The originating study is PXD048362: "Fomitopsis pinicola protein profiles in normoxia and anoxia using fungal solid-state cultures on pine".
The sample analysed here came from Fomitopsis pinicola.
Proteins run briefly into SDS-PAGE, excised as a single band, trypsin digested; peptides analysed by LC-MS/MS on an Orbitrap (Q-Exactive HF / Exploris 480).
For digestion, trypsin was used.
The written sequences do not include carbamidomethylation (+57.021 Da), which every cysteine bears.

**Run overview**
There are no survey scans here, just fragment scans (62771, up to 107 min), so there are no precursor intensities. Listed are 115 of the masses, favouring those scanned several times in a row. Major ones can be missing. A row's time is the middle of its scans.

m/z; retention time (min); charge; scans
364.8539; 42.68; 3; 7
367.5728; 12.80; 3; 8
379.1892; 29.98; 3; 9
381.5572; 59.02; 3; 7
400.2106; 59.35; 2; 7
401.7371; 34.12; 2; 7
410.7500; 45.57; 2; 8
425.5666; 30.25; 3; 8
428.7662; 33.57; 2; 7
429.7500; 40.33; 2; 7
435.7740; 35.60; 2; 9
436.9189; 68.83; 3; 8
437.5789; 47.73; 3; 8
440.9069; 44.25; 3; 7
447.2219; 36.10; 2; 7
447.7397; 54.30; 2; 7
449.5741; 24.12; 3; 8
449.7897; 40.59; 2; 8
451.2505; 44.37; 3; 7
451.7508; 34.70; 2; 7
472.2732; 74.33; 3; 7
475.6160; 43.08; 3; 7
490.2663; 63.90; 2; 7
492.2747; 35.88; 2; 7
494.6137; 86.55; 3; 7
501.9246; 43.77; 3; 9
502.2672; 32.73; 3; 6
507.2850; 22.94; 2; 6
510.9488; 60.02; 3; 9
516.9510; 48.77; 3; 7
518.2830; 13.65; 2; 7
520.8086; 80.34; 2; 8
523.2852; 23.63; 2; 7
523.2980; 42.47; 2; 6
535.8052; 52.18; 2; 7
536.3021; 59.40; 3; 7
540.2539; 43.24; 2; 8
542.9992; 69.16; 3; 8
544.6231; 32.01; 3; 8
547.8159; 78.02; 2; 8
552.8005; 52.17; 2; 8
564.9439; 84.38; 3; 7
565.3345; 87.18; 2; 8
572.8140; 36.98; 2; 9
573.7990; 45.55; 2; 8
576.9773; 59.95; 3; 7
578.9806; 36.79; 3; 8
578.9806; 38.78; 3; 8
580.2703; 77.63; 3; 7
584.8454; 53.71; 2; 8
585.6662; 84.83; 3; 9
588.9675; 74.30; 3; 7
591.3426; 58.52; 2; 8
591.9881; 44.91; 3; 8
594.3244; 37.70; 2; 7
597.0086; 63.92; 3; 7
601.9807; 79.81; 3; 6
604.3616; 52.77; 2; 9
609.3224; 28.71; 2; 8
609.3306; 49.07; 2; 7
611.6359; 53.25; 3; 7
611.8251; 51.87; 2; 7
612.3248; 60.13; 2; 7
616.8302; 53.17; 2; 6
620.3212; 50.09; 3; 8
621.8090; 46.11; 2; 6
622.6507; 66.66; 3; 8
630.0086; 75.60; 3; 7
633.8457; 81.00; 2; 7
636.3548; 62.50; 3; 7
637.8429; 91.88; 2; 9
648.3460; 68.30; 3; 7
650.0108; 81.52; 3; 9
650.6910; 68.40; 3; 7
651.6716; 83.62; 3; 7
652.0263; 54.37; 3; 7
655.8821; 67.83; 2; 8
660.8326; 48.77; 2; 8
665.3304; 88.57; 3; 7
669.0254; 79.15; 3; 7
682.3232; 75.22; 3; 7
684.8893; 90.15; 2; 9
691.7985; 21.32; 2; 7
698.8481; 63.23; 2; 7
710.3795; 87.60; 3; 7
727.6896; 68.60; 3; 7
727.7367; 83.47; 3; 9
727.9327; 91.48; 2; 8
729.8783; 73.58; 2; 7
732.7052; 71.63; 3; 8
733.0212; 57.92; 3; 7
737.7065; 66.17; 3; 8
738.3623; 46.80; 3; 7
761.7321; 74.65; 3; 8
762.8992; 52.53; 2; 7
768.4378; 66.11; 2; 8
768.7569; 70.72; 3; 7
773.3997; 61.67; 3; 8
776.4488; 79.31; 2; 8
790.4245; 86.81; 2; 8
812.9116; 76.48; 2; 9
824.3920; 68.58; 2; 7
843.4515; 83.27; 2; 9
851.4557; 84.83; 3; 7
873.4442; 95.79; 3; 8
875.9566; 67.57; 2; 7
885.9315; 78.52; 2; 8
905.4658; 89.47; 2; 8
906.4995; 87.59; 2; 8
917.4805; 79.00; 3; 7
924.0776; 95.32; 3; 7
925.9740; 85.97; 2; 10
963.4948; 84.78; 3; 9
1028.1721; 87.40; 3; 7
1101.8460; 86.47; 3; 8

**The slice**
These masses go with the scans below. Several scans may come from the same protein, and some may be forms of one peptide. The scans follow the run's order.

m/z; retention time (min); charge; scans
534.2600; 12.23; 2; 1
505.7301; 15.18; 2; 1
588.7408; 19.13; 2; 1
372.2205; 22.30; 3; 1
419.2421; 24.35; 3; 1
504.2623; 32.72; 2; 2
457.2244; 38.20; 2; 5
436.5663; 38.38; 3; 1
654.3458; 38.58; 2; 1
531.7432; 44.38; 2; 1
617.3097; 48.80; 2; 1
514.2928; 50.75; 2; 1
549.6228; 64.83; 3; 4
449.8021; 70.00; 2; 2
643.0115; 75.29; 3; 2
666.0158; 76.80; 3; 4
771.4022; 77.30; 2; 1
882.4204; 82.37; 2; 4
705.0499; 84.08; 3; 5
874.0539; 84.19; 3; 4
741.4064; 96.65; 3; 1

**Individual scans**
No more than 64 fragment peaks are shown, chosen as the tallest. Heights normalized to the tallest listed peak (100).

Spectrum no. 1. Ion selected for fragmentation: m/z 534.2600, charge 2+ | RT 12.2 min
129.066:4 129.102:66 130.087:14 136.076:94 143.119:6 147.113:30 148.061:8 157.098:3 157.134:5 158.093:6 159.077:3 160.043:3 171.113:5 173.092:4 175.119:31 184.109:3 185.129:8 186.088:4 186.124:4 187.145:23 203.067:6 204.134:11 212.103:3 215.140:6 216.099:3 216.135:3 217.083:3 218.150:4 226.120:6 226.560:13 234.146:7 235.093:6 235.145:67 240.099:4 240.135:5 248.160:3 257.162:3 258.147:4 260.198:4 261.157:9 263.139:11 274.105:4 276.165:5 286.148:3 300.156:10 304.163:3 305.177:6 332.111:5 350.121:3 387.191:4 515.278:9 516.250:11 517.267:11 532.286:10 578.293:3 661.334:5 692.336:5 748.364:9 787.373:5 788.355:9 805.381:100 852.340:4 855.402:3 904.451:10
Assignments:
- y1+, 175.119
- y4+, 532.286
- y5+, 661.334
- y6+, 748.364
- y7+, 805.381
- y8+, 904.451
- b2+, 263.139
- y1-NH3+, 158.093
- y2-NH3+, 286.148
- y7-H2O+, 787.373
- y7-NH3+, 788.355
- a2+, 235.145
- internal VG-CO, 129.102
- internal VG, 157.098
- internal SE, 217.083
- internal GSE, 274.105
- Imm-Y, 136.076
Ranking:
1. YVGSETQQR [very high]
Protein: Glycoside hydrolase family 5 domain-containing protein (FOMPIDRAFT_127526, S8EBG0, Fomitopsis schrenkii)

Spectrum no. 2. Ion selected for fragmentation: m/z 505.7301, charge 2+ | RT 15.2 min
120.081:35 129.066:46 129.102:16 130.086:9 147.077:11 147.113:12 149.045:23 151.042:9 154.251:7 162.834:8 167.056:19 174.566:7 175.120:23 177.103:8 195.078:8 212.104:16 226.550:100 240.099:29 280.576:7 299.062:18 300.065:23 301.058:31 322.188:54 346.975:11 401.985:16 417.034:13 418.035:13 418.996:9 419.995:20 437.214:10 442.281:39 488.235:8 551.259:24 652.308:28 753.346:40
Assignments:
- y1+, 175.120
- y2+, 322.188
- y3+, 437.214
- y4+, 551.259
- y5+, 652.308
- b2-H2O+, 240.099
- Imm-F, 120.081
Ranking:
1. EQTTNDFR [very high]
Protein: HotDog ACOT-type domain-containing protein (FOMPIDRAFT_1128775, S8FFW1, Fomitopsis schrenkii)

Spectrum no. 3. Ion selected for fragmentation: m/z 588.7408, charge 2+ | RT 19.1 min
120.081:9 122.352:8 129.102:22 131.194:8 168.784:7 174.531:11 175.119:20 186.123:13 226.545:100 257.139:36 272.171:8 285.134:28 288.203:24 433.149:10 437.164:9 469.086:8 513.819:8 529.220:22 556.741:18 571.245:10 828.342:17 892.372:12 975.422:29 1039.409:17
Assignments:
- y1+, 175.119
- y2+, 272.171
- y8+, 1039.409
- b2+, 285.134
- y7-CH4SO+, 828.342
- y8-CH4SO+, 975.422
- a2+, 257.139
- prec-CH4SO++, 556.741
- Imm-F, 120.081
Ranking:
1. HFEDDM[Oxidation]NPR [very high]
Protein: Glycoside hydrolase family 5 domain-containing protein (FOMPIDRAFT_127526, S8EBG0, Fomitopsis schrenkii)

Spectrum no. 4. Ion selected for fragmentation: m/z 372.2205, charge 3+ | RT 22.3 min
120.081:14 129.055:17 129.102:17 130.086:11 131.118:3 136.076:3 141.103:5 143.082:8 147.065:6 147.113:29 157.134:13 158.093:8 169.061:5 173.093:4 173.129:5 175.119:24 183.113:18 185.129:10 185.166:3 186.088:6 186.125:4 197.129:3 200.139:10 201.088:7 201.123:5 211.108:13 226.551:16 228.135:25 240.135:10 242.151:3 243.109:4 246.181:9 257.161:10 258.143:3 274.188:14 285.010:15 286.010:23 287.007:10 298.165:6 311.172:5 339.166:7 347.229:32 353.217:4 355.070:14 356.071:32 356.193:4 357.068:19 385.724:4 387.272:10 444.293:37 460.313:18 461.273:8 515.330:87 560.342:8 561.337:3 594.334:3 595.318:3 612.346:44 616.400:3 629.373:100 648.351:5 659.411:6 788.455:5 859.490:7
Assignments:
- y1+, 147.113
- y4+, 461.273
- y5+, 560.342
- y6+, 659.411
- y7+, 788.455
- y8+, 859.490
- b2+, 143.082
- y1-H2O+, 129.102
- y1-NH3+, 130.086
- y2-H2O+, 258.143
- y7-H2O++, 385.724
Ranking:
1. AALAEVVGKEK [high]
Protein: Glycoside hydrolase family 5 domain-containing protein (FOMPIDRAFT_127526, S8EBG0, Fomitopsis schrenkii)

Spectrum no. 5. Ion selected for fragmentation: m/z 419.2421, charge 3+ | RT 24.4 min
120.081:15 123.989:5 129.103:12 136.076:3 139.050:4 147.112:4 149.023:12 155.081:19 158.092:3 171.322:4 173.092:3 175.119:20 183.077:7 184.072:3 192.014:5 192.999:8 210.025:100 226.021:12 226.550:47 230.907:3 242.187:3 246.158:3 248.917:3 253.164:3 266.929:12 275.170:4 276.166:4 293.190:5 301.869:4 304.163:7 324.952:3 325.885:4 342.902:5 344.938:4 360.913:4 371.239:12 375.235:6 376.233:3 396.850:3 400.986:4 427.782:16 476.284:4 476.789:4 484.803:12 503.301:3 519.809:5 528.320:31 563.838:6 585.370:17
Assignments:
- y1+, 175.119
- y2+, 276.166
- y3+, 375.235
- y5+, 585.370
- y5++, 293.190
- y6++, 371.239
- y7++, 427.782
- y8++, 484.803
- y9++, 528.320
- y10++, 563.838
- y1-NH3+, 158.092
- y9-NH3++, 519.809
- b2-H2O+, 183.077
- a2+, 173.092
Ranking:
1. EASNLRPLVTR [very high]
Protein: Dolichol-phosphate mannosyltransferase subunit 1 (FOMPIDRAFT_67083, S8EI81, Fomitopsis schrenkii)

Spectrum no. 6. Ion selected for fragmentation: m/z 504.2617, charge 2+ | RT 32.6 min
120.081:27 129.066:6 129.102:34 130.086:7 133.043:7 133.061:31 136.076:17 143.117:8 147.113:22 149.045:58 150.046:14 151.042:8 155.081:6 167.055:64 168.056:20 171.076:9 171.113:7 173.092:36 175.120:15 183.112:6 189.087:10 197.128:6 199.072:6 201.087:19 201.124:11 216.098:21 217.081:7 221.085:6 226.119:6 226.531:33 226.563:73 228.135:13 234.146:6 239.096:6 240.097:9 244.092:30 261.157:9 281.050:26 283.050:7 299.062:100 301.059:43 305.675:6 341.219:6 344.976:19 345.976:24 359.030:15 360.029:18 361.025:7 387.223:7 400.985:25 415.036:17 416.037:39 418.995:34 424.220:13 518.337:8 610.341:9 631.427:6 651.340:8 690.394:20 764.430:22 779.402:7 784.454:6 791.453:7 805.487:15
Assignments:
- y1+, 147.113
- y2+, 261.157
- y3+, 424.220
- y5+, 651.340
- y6+, 764.430
- b2+, 244.092
- y1-H2O+, 129.102
- y1-NH3+, 130.086
- a2+, 216.098
- Imm-Y, 136.076
Ranking:
1. DQLNIYNK [high]
Protein: Glycoside hydrolase family 5 domain-containing protein (FOMPIDRAFT_127526, S8EBG0, Fomitopsis schrenkii)

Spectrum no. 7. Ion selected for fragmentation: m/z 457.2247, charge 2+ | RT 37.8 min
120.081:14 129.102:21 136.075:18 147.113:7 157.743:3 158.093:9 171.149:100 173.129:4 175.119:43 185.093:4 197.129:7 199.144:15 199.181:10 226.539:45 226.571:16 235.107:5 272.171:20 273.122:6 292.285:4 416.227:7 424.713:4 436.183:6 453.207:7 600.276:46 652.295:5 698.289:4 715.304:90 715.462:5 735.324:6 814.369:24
Assignments:
- y1+, 175.119
- y3+, 453.207
- y4+, 600.276
- y5+, 715.304
- y6+, 814.369
- b2+, 199.144
- y1-NH3+, 158.093
- y2-NH3+, 273.122
- y3-NH3+, 436.183
- a2+, 171.149
- Imm-F, 120.081
- Imm-Y, 136.075
Ranking:
1. VVDFYDR [very high]
Protein: Glycoside hydrolase family 5 domain-containing protein (FOMPIDRAFT_127526, S8EBG0, Fomitopsis schrenkii)

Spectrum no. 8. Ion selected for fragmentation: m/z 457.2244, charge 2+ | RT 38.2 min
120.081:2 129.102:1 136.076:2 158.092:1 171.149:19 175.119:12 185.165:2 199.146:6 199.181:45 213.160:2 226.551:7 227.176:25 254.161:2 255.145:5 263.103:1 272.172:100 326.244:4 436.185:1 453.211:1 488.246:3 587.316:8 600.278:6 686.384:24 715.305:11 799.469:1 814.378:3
Same precursor as scan 7 and at about the same time. The peaks in common include scan 7's b2+, y1+, y3+, y4+, y5+ and y6+.
Assignments:
- y1+, 175.119
- y3+, 453.211
- y4+, 600.278
- y5+, 715.305
- y6+, 814.378
- b2+, 199.146
- y1-NH3+, 158.092
- y3-NH3+, 436.185
- a2+, 171.149
- Imm-F, 120.081
- Imm-Y, 136.076
Ranking:
1. VVDFYDR [very high]
Protein: Glycoside hydrolase family 5 domain-containing protein (FOMPIDRAFT_127526, S8EBG0, Fomitopsis schrenkii)
Probably mixed in: LIVVTDPR, 2+, precursor 456.78. Ions: b2+ 227.176, y2+ 272.172, b3+ 326.244, y4+ 488.246, y5+ 587.316, y6+ 686.384, y7+ 799.469

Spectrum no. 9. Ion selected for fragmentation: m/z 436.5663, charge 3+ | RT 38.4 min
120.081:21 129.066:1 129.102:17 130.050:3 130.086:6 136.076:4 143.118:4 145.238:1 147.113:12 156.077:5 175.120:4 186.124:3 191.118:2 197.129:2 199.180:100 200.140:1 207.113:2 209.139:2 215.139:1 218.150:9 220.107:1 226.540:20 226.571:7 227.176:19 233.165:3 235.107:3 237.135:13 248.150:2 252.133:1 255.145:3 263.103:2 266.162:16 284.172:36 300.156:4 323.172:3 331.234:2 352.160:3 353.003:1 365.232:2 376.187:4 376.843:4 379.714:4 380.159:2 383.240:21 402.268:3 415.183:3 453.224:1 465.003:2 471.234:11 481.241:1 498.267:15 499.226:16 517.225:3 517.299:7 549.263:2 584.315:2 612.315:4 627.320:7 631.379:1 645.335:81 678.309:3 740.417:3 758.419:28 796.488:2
Assignments:
- y1+, 147.113
- y2+, 218.150
- y3+, 331.234
- y4+, 402.268
- y5+, 517.299
- b2+, 186.124
- b5+, 549.263
- b6+, 678.309
- y1-H2O+, 129.102
- y1-NH3+, 130.086
- y2-H2O+, 200.140
- b3-H2O+, 255.145
- Imm-F, 120.081
Ranking:
1. GKSFEEIDAIAK [high]
Protein: Glycoside hydrolase family 5 domain-containing protein (FOMPIDRAFT_127526, S8EBG0, Fomitopsis schrenkii)

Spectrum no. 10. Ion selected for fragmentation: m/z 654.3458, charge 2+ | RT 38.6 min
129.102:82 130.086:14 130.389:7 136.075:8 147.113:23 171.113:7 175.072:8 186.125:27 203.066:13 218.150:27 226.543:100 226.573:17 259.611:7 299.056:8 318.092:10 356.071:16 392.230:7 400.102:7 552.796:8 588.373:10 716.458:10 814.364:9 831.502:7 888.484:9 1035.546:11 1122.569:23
The same neutral mass as scan 9, at another charge and at about the same time. Shared peaks include that scan's b2+, y1+ and y2+.
Assignments:
- y1+, 147.113
- y2+, 218.150
- y8+, 888.484
- y9+, 1035.546
- y10+, 1122.569
- b2+, 186.125
- y1-H2O+, 129.102
- y1-NH3+, 130.086
Ranking:
1. GKSFEEIDAIAK [high]
Protein: Glycoside hydrolase family 5 domain-containing protein (FOMPIDRAFT_127526, S8EBG0, Fomitopsis schrenkii)

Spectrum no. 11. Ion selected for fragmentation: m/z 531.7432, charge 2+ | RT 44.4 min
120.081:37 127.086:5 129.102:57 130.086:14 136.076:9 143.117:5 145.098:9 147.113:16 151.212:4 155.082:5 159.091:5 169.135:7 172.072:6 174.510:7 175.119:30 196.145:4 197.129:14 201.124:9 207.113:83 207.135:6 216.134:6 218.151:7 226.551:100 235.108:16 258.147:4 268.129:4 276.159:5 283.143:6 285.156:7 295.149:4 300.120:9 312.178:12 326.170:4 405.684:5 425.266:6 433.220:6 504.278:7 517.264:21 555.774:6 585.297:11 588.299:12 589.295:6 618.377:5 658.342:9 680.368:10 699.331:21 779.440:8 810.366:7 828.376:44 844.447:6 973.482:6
Assignments:
- y1+, 175.119
- y2+, 312.178
- y3+, 425.266
- y4+, 585.297
- y5+, 699.331
- y6+, 828.376
- b2+, 235.108
- y2-NH3+, 295.149
- y6-H2O+, 810.366
- y6-H2O++, 405.684
- a2+, 207.113
- Imm-F, 120.081
Ranking:
1. SFENCLHR [very high]
Protein: Glycoside hydrolase family 5 domain-containing protein (FOMPIDRAFT_127526, S8EBG0, Fomitopsis schrenkii)

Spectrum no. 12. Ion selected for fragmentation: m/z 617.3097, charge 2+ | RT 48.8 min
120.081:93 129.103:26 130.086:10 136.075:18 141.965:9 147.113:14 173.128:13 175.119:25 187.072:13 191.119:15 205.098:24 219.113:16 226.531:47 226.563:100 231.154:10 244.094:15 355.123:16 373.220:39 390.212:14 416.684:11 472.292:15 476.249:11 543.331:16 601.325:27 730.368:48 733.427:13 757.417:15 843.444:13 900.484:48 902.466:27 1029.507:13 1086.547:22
Assignments:
- y1+, 175.119
- y3+, 373.220
- y4+, 472.292
- y5+, 601.325
- y6+, 730.368
- y7+, 843.444
- y8+, 900.484
- y9+, 1029.507
- y10+, 1086.547
- b2+, 205.098
- internal GE, 187.072
- internal GEG, 244.094
- Imm-F, 120.081
Ranking:
1. FGEGLEEVPTR [very high]
Protein: DUF125-domain-containing protein (DAEQUDRAFT_731983, A0A165LY82, Daedalea quercina)

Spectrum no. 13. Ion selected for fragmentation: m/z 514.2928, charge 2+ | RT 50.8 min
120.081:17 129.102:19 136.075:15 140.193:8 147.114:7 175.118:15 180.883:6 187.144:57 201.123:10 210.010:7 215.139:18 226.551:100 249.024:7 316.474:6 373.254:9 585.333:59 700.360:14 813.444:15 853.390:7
Assignments:
- y1+, 175.118
- y3+, 373.254
- y5+, 585.333
- y6+, 700.360
- y7+, 813.444
- b2+, 215.139
- a2+, 187.144
Ranking:
1. TLIDPDVVR [very high]
Protein: DUF125-domain-containing protein (DAEQUDRAFT_731983, A0A165LY82, Daedalea quercina)

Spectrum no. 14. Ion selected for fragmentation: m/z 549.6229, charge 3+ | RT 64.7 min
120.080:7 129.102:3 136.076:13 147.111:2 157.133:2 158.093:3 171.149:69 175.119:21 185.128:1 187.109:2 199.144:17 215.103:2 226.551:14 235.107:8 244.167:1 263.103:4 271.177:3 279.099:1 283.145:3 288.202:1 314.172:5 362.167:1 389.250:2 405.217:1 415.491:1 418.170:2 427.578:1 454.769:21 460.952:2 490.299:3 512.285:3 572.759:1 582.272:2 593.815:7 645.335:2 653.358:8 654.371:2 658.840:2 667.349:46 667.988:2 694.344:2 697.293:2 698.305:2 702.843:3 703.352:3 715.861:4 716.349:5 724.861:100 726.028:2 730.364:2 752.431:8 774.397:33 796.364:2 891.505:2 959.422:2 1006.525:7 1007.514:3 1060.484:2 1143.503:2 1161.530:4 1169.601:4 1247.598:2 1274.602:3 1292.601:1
Assignments:
- y1+, 175.119
- y2+, 288.202
- y3+, 389.250
- y4+, 490.299
- y5+, 653.358
- y6+, 752.431
- y7++, 454.769
- y8++, 512.285
- y9++, 593.815
- y10++, 667.349
- y11++, 724.861
- y12++, 774.397
- b2+, 199.144
- b3+, 314.172
- y1-NH3+, 158.093
- y2-NH3+, 271.177
- y7-NH3+, 891.505
- y8-NH3+, 1006.525
- y9-NH3+, 1169.601
- y10-NH3++, 658.840
- y11-H2O++, 715.861
- y11-NH3++, 716.349
- a2+, 171.149
- internal VD-CO, 187.109
- internal VD, 215.103
- internal DF-CO, 235.107
- internal DF, 263.103
- internal YD, 279.099
- Imm-F, 120.080
- Imm-Y, 136.076
Ranking:
1. VVDFYDRVYTTIR [very high]
Protein: Glycoside hydrolase family 5 domain-containing protein (FOMPIDRAFT_127526, S8EBG0, Fomitopsis schrenkii)

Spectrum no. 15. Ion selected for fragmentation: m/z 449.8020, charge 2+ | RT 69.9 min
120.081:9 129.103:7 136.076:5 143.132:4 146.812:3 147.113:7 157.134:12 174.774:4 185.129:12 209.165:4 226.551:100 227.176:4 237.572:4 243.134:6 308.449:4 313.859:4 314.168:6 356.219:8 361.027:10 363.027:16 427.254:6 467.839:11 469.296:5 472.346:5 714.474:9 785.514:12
Assignments:
- y1+, 147.113
- y4+, 472.346
- y6+, 714.474
- y7+, 785.514
- b2+, 185.129
- b4+, 427.254
- y1-H2O+, 129.103
- a2+, 157.134
- internal ALE, 314.168
- internal LEL, 356.219
Ranking:
1. IALELLVK [moderate]
Protein: Dolichol-phosphate mannosyltransferase subunit 1 (FOMPIDRAFT_67083, S8EI81, Fomitopsis schrenkii), if the peptide is right

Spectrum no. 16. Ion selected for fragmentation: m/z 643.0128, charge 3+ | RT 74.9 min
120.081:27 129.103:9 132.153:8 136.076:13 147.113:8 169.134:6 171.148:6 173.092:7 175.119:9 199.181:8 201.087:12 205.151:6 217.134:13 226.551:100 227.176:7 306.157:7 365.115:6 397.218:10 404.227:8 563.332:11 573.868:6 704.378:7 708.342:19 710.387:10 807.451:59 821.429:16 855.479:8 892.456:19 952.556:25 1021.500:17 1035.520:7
Assignments:
- y1+, 175.119
- y5+, 563.332
- y6+, 710.387
- y7+, 807.451
- y7++, 404.227
- b7+, 708.342
- b8+, 821.429
- b9+, 892.456
- b10+, 1021.500
- internal AE-CO, 173.092
- internal AE, 201.087
- Imm-F, 120.081
Ranking:
1. AQVHSNAIAEVPFAFGLR [high]
Protein: Dolichol-phosphate mannosyltransferase subunit 1 (FOMPIDRAFT_67083, S8EI81, Fomitopsis schrenkii)

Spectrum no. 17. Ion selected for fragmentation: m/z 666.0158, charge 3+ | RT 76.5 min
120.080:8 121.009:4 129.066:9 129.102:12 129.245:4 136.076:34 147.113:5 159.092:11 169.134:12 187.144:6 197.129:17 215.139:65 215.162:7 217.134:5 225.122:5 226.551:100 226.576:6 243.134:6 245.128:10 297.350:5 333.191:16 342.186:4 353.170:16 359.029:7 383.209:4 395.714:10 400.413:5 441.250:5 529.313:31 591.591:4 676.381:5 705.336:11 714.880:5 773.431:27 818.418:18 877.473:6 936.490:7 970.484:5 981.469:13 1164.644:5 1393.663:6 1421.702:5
Assignments:
- y1+, 147.113
- y2+, 333.191
- y4+, 529.313
- y5+, 676.381
- y6+, 773.431
- y7+, 936.490
- y11++, 714.880
- b2+, 243.134
- y1-H2O+, 129.102
- b2-H2O+, 225.122
- a2+, 215.139
- internal PV-CO, 169.134
- internal PV, 197.129
- internal PF-CO, 217.134
- internal PF, 245.128
- internal PVW, 383.209
- internal PFPV, 441.250
- Imm-F, 120.080
- Imm-Y, 136.076
- Imm-W, 159.092
Ranking:
1. EIPVEHQNLYPFPVWK [very high]
Protein: Glycoside hydrolase family 5 domain-containing protein (FOMPIDRAFT_127526, S8EBG0, Fomitopsis schrenkii)

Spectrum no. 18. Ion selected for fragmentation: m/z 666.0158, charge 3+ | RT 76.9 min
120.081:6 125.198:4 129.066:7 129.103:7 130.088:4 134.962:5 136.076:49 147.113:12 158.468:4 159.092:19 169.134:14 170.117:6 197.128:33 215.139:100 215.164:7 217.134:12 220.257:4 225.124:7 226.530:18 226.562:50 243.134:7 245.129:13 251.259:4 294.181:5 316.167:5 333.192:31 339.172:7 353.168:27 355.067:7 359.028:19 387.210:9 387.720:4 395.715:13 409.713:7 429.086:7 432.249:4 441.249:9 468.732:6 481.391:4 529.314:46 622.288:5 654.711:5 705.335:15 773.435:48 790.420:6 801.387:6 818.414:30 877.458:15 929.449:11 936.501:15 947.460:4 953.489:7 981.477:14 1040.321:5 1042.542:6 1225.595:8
Same precursor as scan 17 and at about the same time. The peaks in common include scan 17's b2+, y1+, y2+, y4+, y6+ and y7+.
Assignments:
- y1+, 147.113
- y2+, 333.192
- y4+, 529.314
- y6+, 773.435
- y7+, 936.501
- y14++, 877.458
- b2+, 243.134
- b8+, 947.460
- y1-H2O+, 129.103
- y1-NH3+, 130.088
- y2-NH3+, 316.167
- b2-H2O+, 225.124
- b8-H2O+, 929.449
- b9-H2O+, 1042.542
- a2+, 215.139
- internal PV-CO, 169.134
- internal PV, 197.128
- internal PF-CO, 217.134
- internal PF, 245.129
- internal PFPV, 441.249
- internal PVEHQN, 705.335
- Imm-F, 120.081
- Imm-Y, 136.076
- Imm-W, 159.092
Ranking:
1. EIPVEHQNLYPFPVWK [high]
Protein: Glycoside hydrolase family 5 domain-containing protein (FOMPIDRAFT_127526, S8EBG0, Fomitopsis schrenkii)

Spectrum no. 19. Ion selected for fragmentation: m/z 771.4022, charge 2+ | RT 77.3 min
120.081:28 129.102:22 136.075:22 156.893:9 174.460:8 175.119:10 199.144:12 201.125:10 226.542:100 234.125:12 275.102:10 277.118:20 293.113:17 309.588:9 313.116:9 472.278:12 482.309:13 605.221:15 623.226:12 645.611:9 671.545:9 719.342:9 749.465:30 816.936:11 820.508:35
Assignments:
- y1+, 175.119
- y4+, 482.309
- y7+, 749.465
- y8+, 820.508
- b2+, 293.113
- b5+, 623.226
- b2-H2O+, 275.102
- b5-H2O+, 605.221
- Imm-Y, 136.075
Ranking:
1. [Acetyl]-SYENSVAPAVPLPR [high]
Protein: DUF125-domain-containing protein (DAEQUDRAFT_731983, A0A165LY82, Daedalea quercina)

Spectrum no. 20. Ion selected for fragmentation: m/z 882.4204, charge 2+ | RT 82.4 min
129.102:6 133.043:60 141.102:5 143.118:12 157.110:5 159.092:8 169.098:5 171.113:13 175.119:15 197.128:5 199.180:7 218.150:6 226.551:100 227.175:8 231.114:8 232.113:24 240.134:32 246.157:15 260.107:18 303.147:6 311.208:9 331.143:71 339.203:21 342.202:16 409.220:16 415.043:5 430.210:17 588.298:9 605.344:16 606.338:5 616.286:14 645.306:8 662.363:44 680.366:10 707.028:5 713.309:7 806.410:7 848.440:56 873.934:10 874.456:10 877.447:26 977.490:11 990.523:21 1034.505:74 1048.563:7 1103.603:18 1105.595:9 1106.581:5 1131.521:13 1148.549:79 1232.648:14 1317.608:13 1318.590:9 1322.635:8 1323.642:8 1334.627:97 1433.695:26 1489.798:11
Assignments:
- y1+, 175.119
- y2+, 246.157
- y3+, 409.220
- y5+, 605.344
- y6+, 662.363
- y7+, 848.440
- y8+, 977.490
- y9+, 1034.505
- y10+, 1148.549
- y11+, 1334.627
- y12+, 1433.695
- b2+, 171.113
- b3+, 331.143
- b4+, 430.210
- b5+, 616.286
- y1-H2O+, 157.110
- y10-NH3+, 1131.521
- y11-NH3+, 1317.608
- b6-NH3+, 713.309
- a2+, 143.118
- a3+, 303.147
- a5+, 588.298
- internal PV, 197.128
- internal CV-CO, 232.113
- internal CV, 260.107
- Imm-C(cam), 133.043
- Imm-W, 159.092
Ranking:
1. GLCVWNGEWGPVYAR [very high]
Protein: Glycoside hydrolase family 5 domain-containing protein (FOMPIDRAFT_127526, S8EBG0, Fomitopsis schrenkii)

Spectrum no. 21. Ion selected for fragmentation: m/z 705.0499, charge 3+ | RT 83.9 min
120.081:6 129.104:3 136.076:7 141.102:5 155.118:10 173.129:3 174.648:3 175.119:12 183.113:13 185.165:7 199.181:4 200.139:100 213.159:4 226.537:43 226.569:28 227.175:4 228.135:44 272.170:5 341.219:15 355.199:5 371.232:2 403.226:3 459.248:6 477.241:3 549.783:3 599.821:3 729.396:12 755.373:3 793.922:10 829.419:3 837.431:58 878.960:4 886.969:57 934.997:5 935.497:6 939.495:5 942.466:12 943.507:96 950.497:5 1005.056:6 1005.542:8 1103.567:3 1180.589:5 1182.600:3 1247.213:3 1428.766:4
Assignments:
- y1+, 175.119
- y3+, 459.248
- y7+, 942.466
- y8++, 549.783
- y11++, 729.396
- y12++, 793.922
- y13++, 837.431
- y14++, 886.969
- y15++, 943.507
- b2+, 228.135
- b3+, 341.219
- y9-NH3+, 1180.589
- y15-NH3++, 934.997
- a2+, 200.139
- internal LV-CO, 185.165
- internal IL-CO, 199.181
- internal LV, 213.159
- internal IL, 227.175
- Imm-F, 120.081
- y15-NH3++ isotope, 935.497
Ranking:
1. NILVSEFLVRPWAEHFR [very high]
Protein: Glycoside hydrolase family 5 domain-containing protein (FOMPIDRAFT_127526, S8EBG0, Fomitopsis schrenkii)

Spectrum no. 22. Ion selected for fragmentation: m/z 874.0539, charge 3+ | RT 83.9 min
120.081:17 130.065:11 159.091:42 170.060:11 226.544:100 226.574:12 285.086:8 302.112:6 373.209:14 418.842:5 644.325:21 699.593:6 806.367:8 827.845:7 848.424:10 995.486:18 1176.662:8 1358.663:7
Assignments:
- y3+, 373.209
- y6+, 644.325
- y8+, 848.424
- y9+, 995.486
- y12+, 1358.663
- b2+, 302.112
- Imm-F, 120.081
- Imm-W, 159.091
Ranking:
1. WDNCAYSIHDYSLFGFPSSPEK [high]
Protein: Glycoside hydrolase family 5 domain-containing protein (FOMPIDRAFT_127526, S8EBG0, Fomitopsis schrenkii)

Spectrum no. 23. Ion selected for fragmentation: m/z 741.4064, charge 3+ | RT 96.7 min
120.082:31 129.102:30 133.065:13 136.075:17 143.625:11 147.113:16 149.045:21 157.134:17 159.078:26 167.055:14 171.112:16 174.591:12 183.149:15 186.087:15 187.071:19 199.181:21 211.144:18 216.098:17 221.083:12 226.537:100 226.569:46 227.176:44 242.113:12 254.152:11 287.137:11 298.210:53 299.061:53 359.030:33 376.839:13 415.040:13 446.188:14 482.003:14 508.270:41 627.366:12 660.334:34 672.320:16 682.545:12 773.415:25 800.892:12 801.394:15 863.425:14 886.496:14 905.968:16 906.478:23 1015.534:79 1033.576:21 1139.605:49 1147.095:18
Assignments:
- y1+, 147.113
- y10+, 1139.605
- y15++, 800.892
- y17++, 905.968
- b2+, 227.176
- b3+, 298.210
- y1-H2O+, 129.102
- a2+, 199.181
- Imm-F, 120.082
- y15++ isotope, 801.394
Ranking:
1. LLALPLTSASDPMSGFFGIRK picked at isotope +1 [high]
Protein: Dolichol-phosphate mannosyltransferase subunit 1 (FOMPIDRAFT_67083, S8EI81, Fomitopsis schrenkii)

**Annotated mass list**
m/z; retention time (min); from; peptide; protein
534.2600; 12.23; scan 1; YVGSETQQR; Glycoside hydrolase family 5 domain-containing protein (S8EBG0)
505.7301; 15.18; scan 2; EQTTNDFR; HotDog ACOT-type domain-containing protein (S8FFW1)
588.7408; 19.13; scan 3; HFEDDM[Oxidation]NPR; Glycoside hydrolase family 5 domain-containing protein (S8EBG0)
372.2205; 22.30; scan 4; AALAEVVGKEK; Glycoside hydrolase family 5 domain-containing protein (S8EBG0)
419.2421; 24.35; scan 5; EASNLRPLVTR; Dolichol-phosphate mannosyltransferase subunit 1 (S8EI81)
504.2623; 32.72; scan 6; DQLNIYNK; Glycoside hydrolase family 5 domain-containing protein (S8EBG0)
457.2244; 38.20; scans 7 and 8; VVDFYDR; Glycoside hydrolase family 5 domain-containing protein (S8EBG0)
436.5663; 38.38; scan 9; GKSFEEIDAIAK; Glycoside hydrolase family 5 domain-containing protein (S8EBG0)
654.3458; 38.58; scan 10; GKSFEEIDAIAK; Glycoside hydrolase family 5 domain-containing protein (S8EBG0)
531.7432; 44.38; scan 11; SFENCLHR; Glycoside hydrolase family 5 domain-containing protein (S8EBG0)
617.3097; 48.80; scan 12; FGEGLEEVPTR; DUF125-domain-containing protein (A0A165LY82)
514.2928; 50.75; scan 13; TLIDPDVVR; DUF125-domain-containing protein (A0A165LY82)
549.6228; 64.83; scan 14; VVDFYDRVYTTIR; Glycoside hydrolase family 5 domain-containing protein (S8EBG0)
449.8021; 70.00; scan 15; IALELLVK (uncertain); Dolichol-phosphate mannosyltransferase subunit 1 (S8EI81), if the peptide is right
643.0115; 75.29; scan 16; AQVHSNAIAEVPFAFGLR; Dolichol-phosphate mannosyltransferase subunit 1 (S8EI81)
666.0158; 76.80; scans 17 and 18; EIPVEHQNLYPFPVWK; Glycoside hydrolase family 5 domain-containing protein (S8EBG0)
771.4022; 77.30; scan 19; [Acetyl]-SYENSVAPAVPLPR; DUF125-domain-containing protein (A0A165LY82)
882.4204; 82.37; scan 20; GLCVWNGEWGPVYAR; Glycoside hydrolase family 5 domain-containing protein (S8EBG0)
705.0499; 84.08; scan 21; NILVSEFLVRPWAEHFR; Glycoside hydrolase family 5 domain-containing protein (S8EBG0)
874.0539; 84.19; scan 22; WDNCAYSIHDYSLFGFPSSPEK; Glycoside hydrolase family 5 domain-containing protein (S8EBG0)
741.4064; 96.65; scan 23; LLALPLTSASDPMSGFFGIRK picked at isotope +1; Dolichol-phosphate mannosyltransferase subunit 1 (S8EI81)

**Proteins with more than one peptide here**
- Scans 1, 3, 4, 6, 7, 8, 9, 10, 11, 14, 17, 18, 20, 21 and 22: 12 peptides of Glycoside hydrolase family 5 domain-containing protein (FOMPIDRAFT_127526, S8EBG0, Fomitopsis schrenkii). These scans cover residues 48-58, 95-103, 197-209, 238-268, 285-299, 320-327, 394-409, 420-448 and 451-458 of its 474 residues.
- Scans 5, 16 and 23: 3 peptides of Dolichol-phosphate mannosyltransferase subunit 1 (FOMPIDRAFT_67083, S8EI81, Fomitopsis schrenkii). These scans cover residues 16-26, 154-174 and 198-215 of its 283 residues. Scan 15 may belong here too.
- Scans 12, 13 and 19: 3 peptides of DUF125-domain-containing protein (DAEQUDRAFT_731983, A0A165LY82, Daedalea quercina). These scans cover residues 2-15, 65-73 and 224-234 of its 326 residues.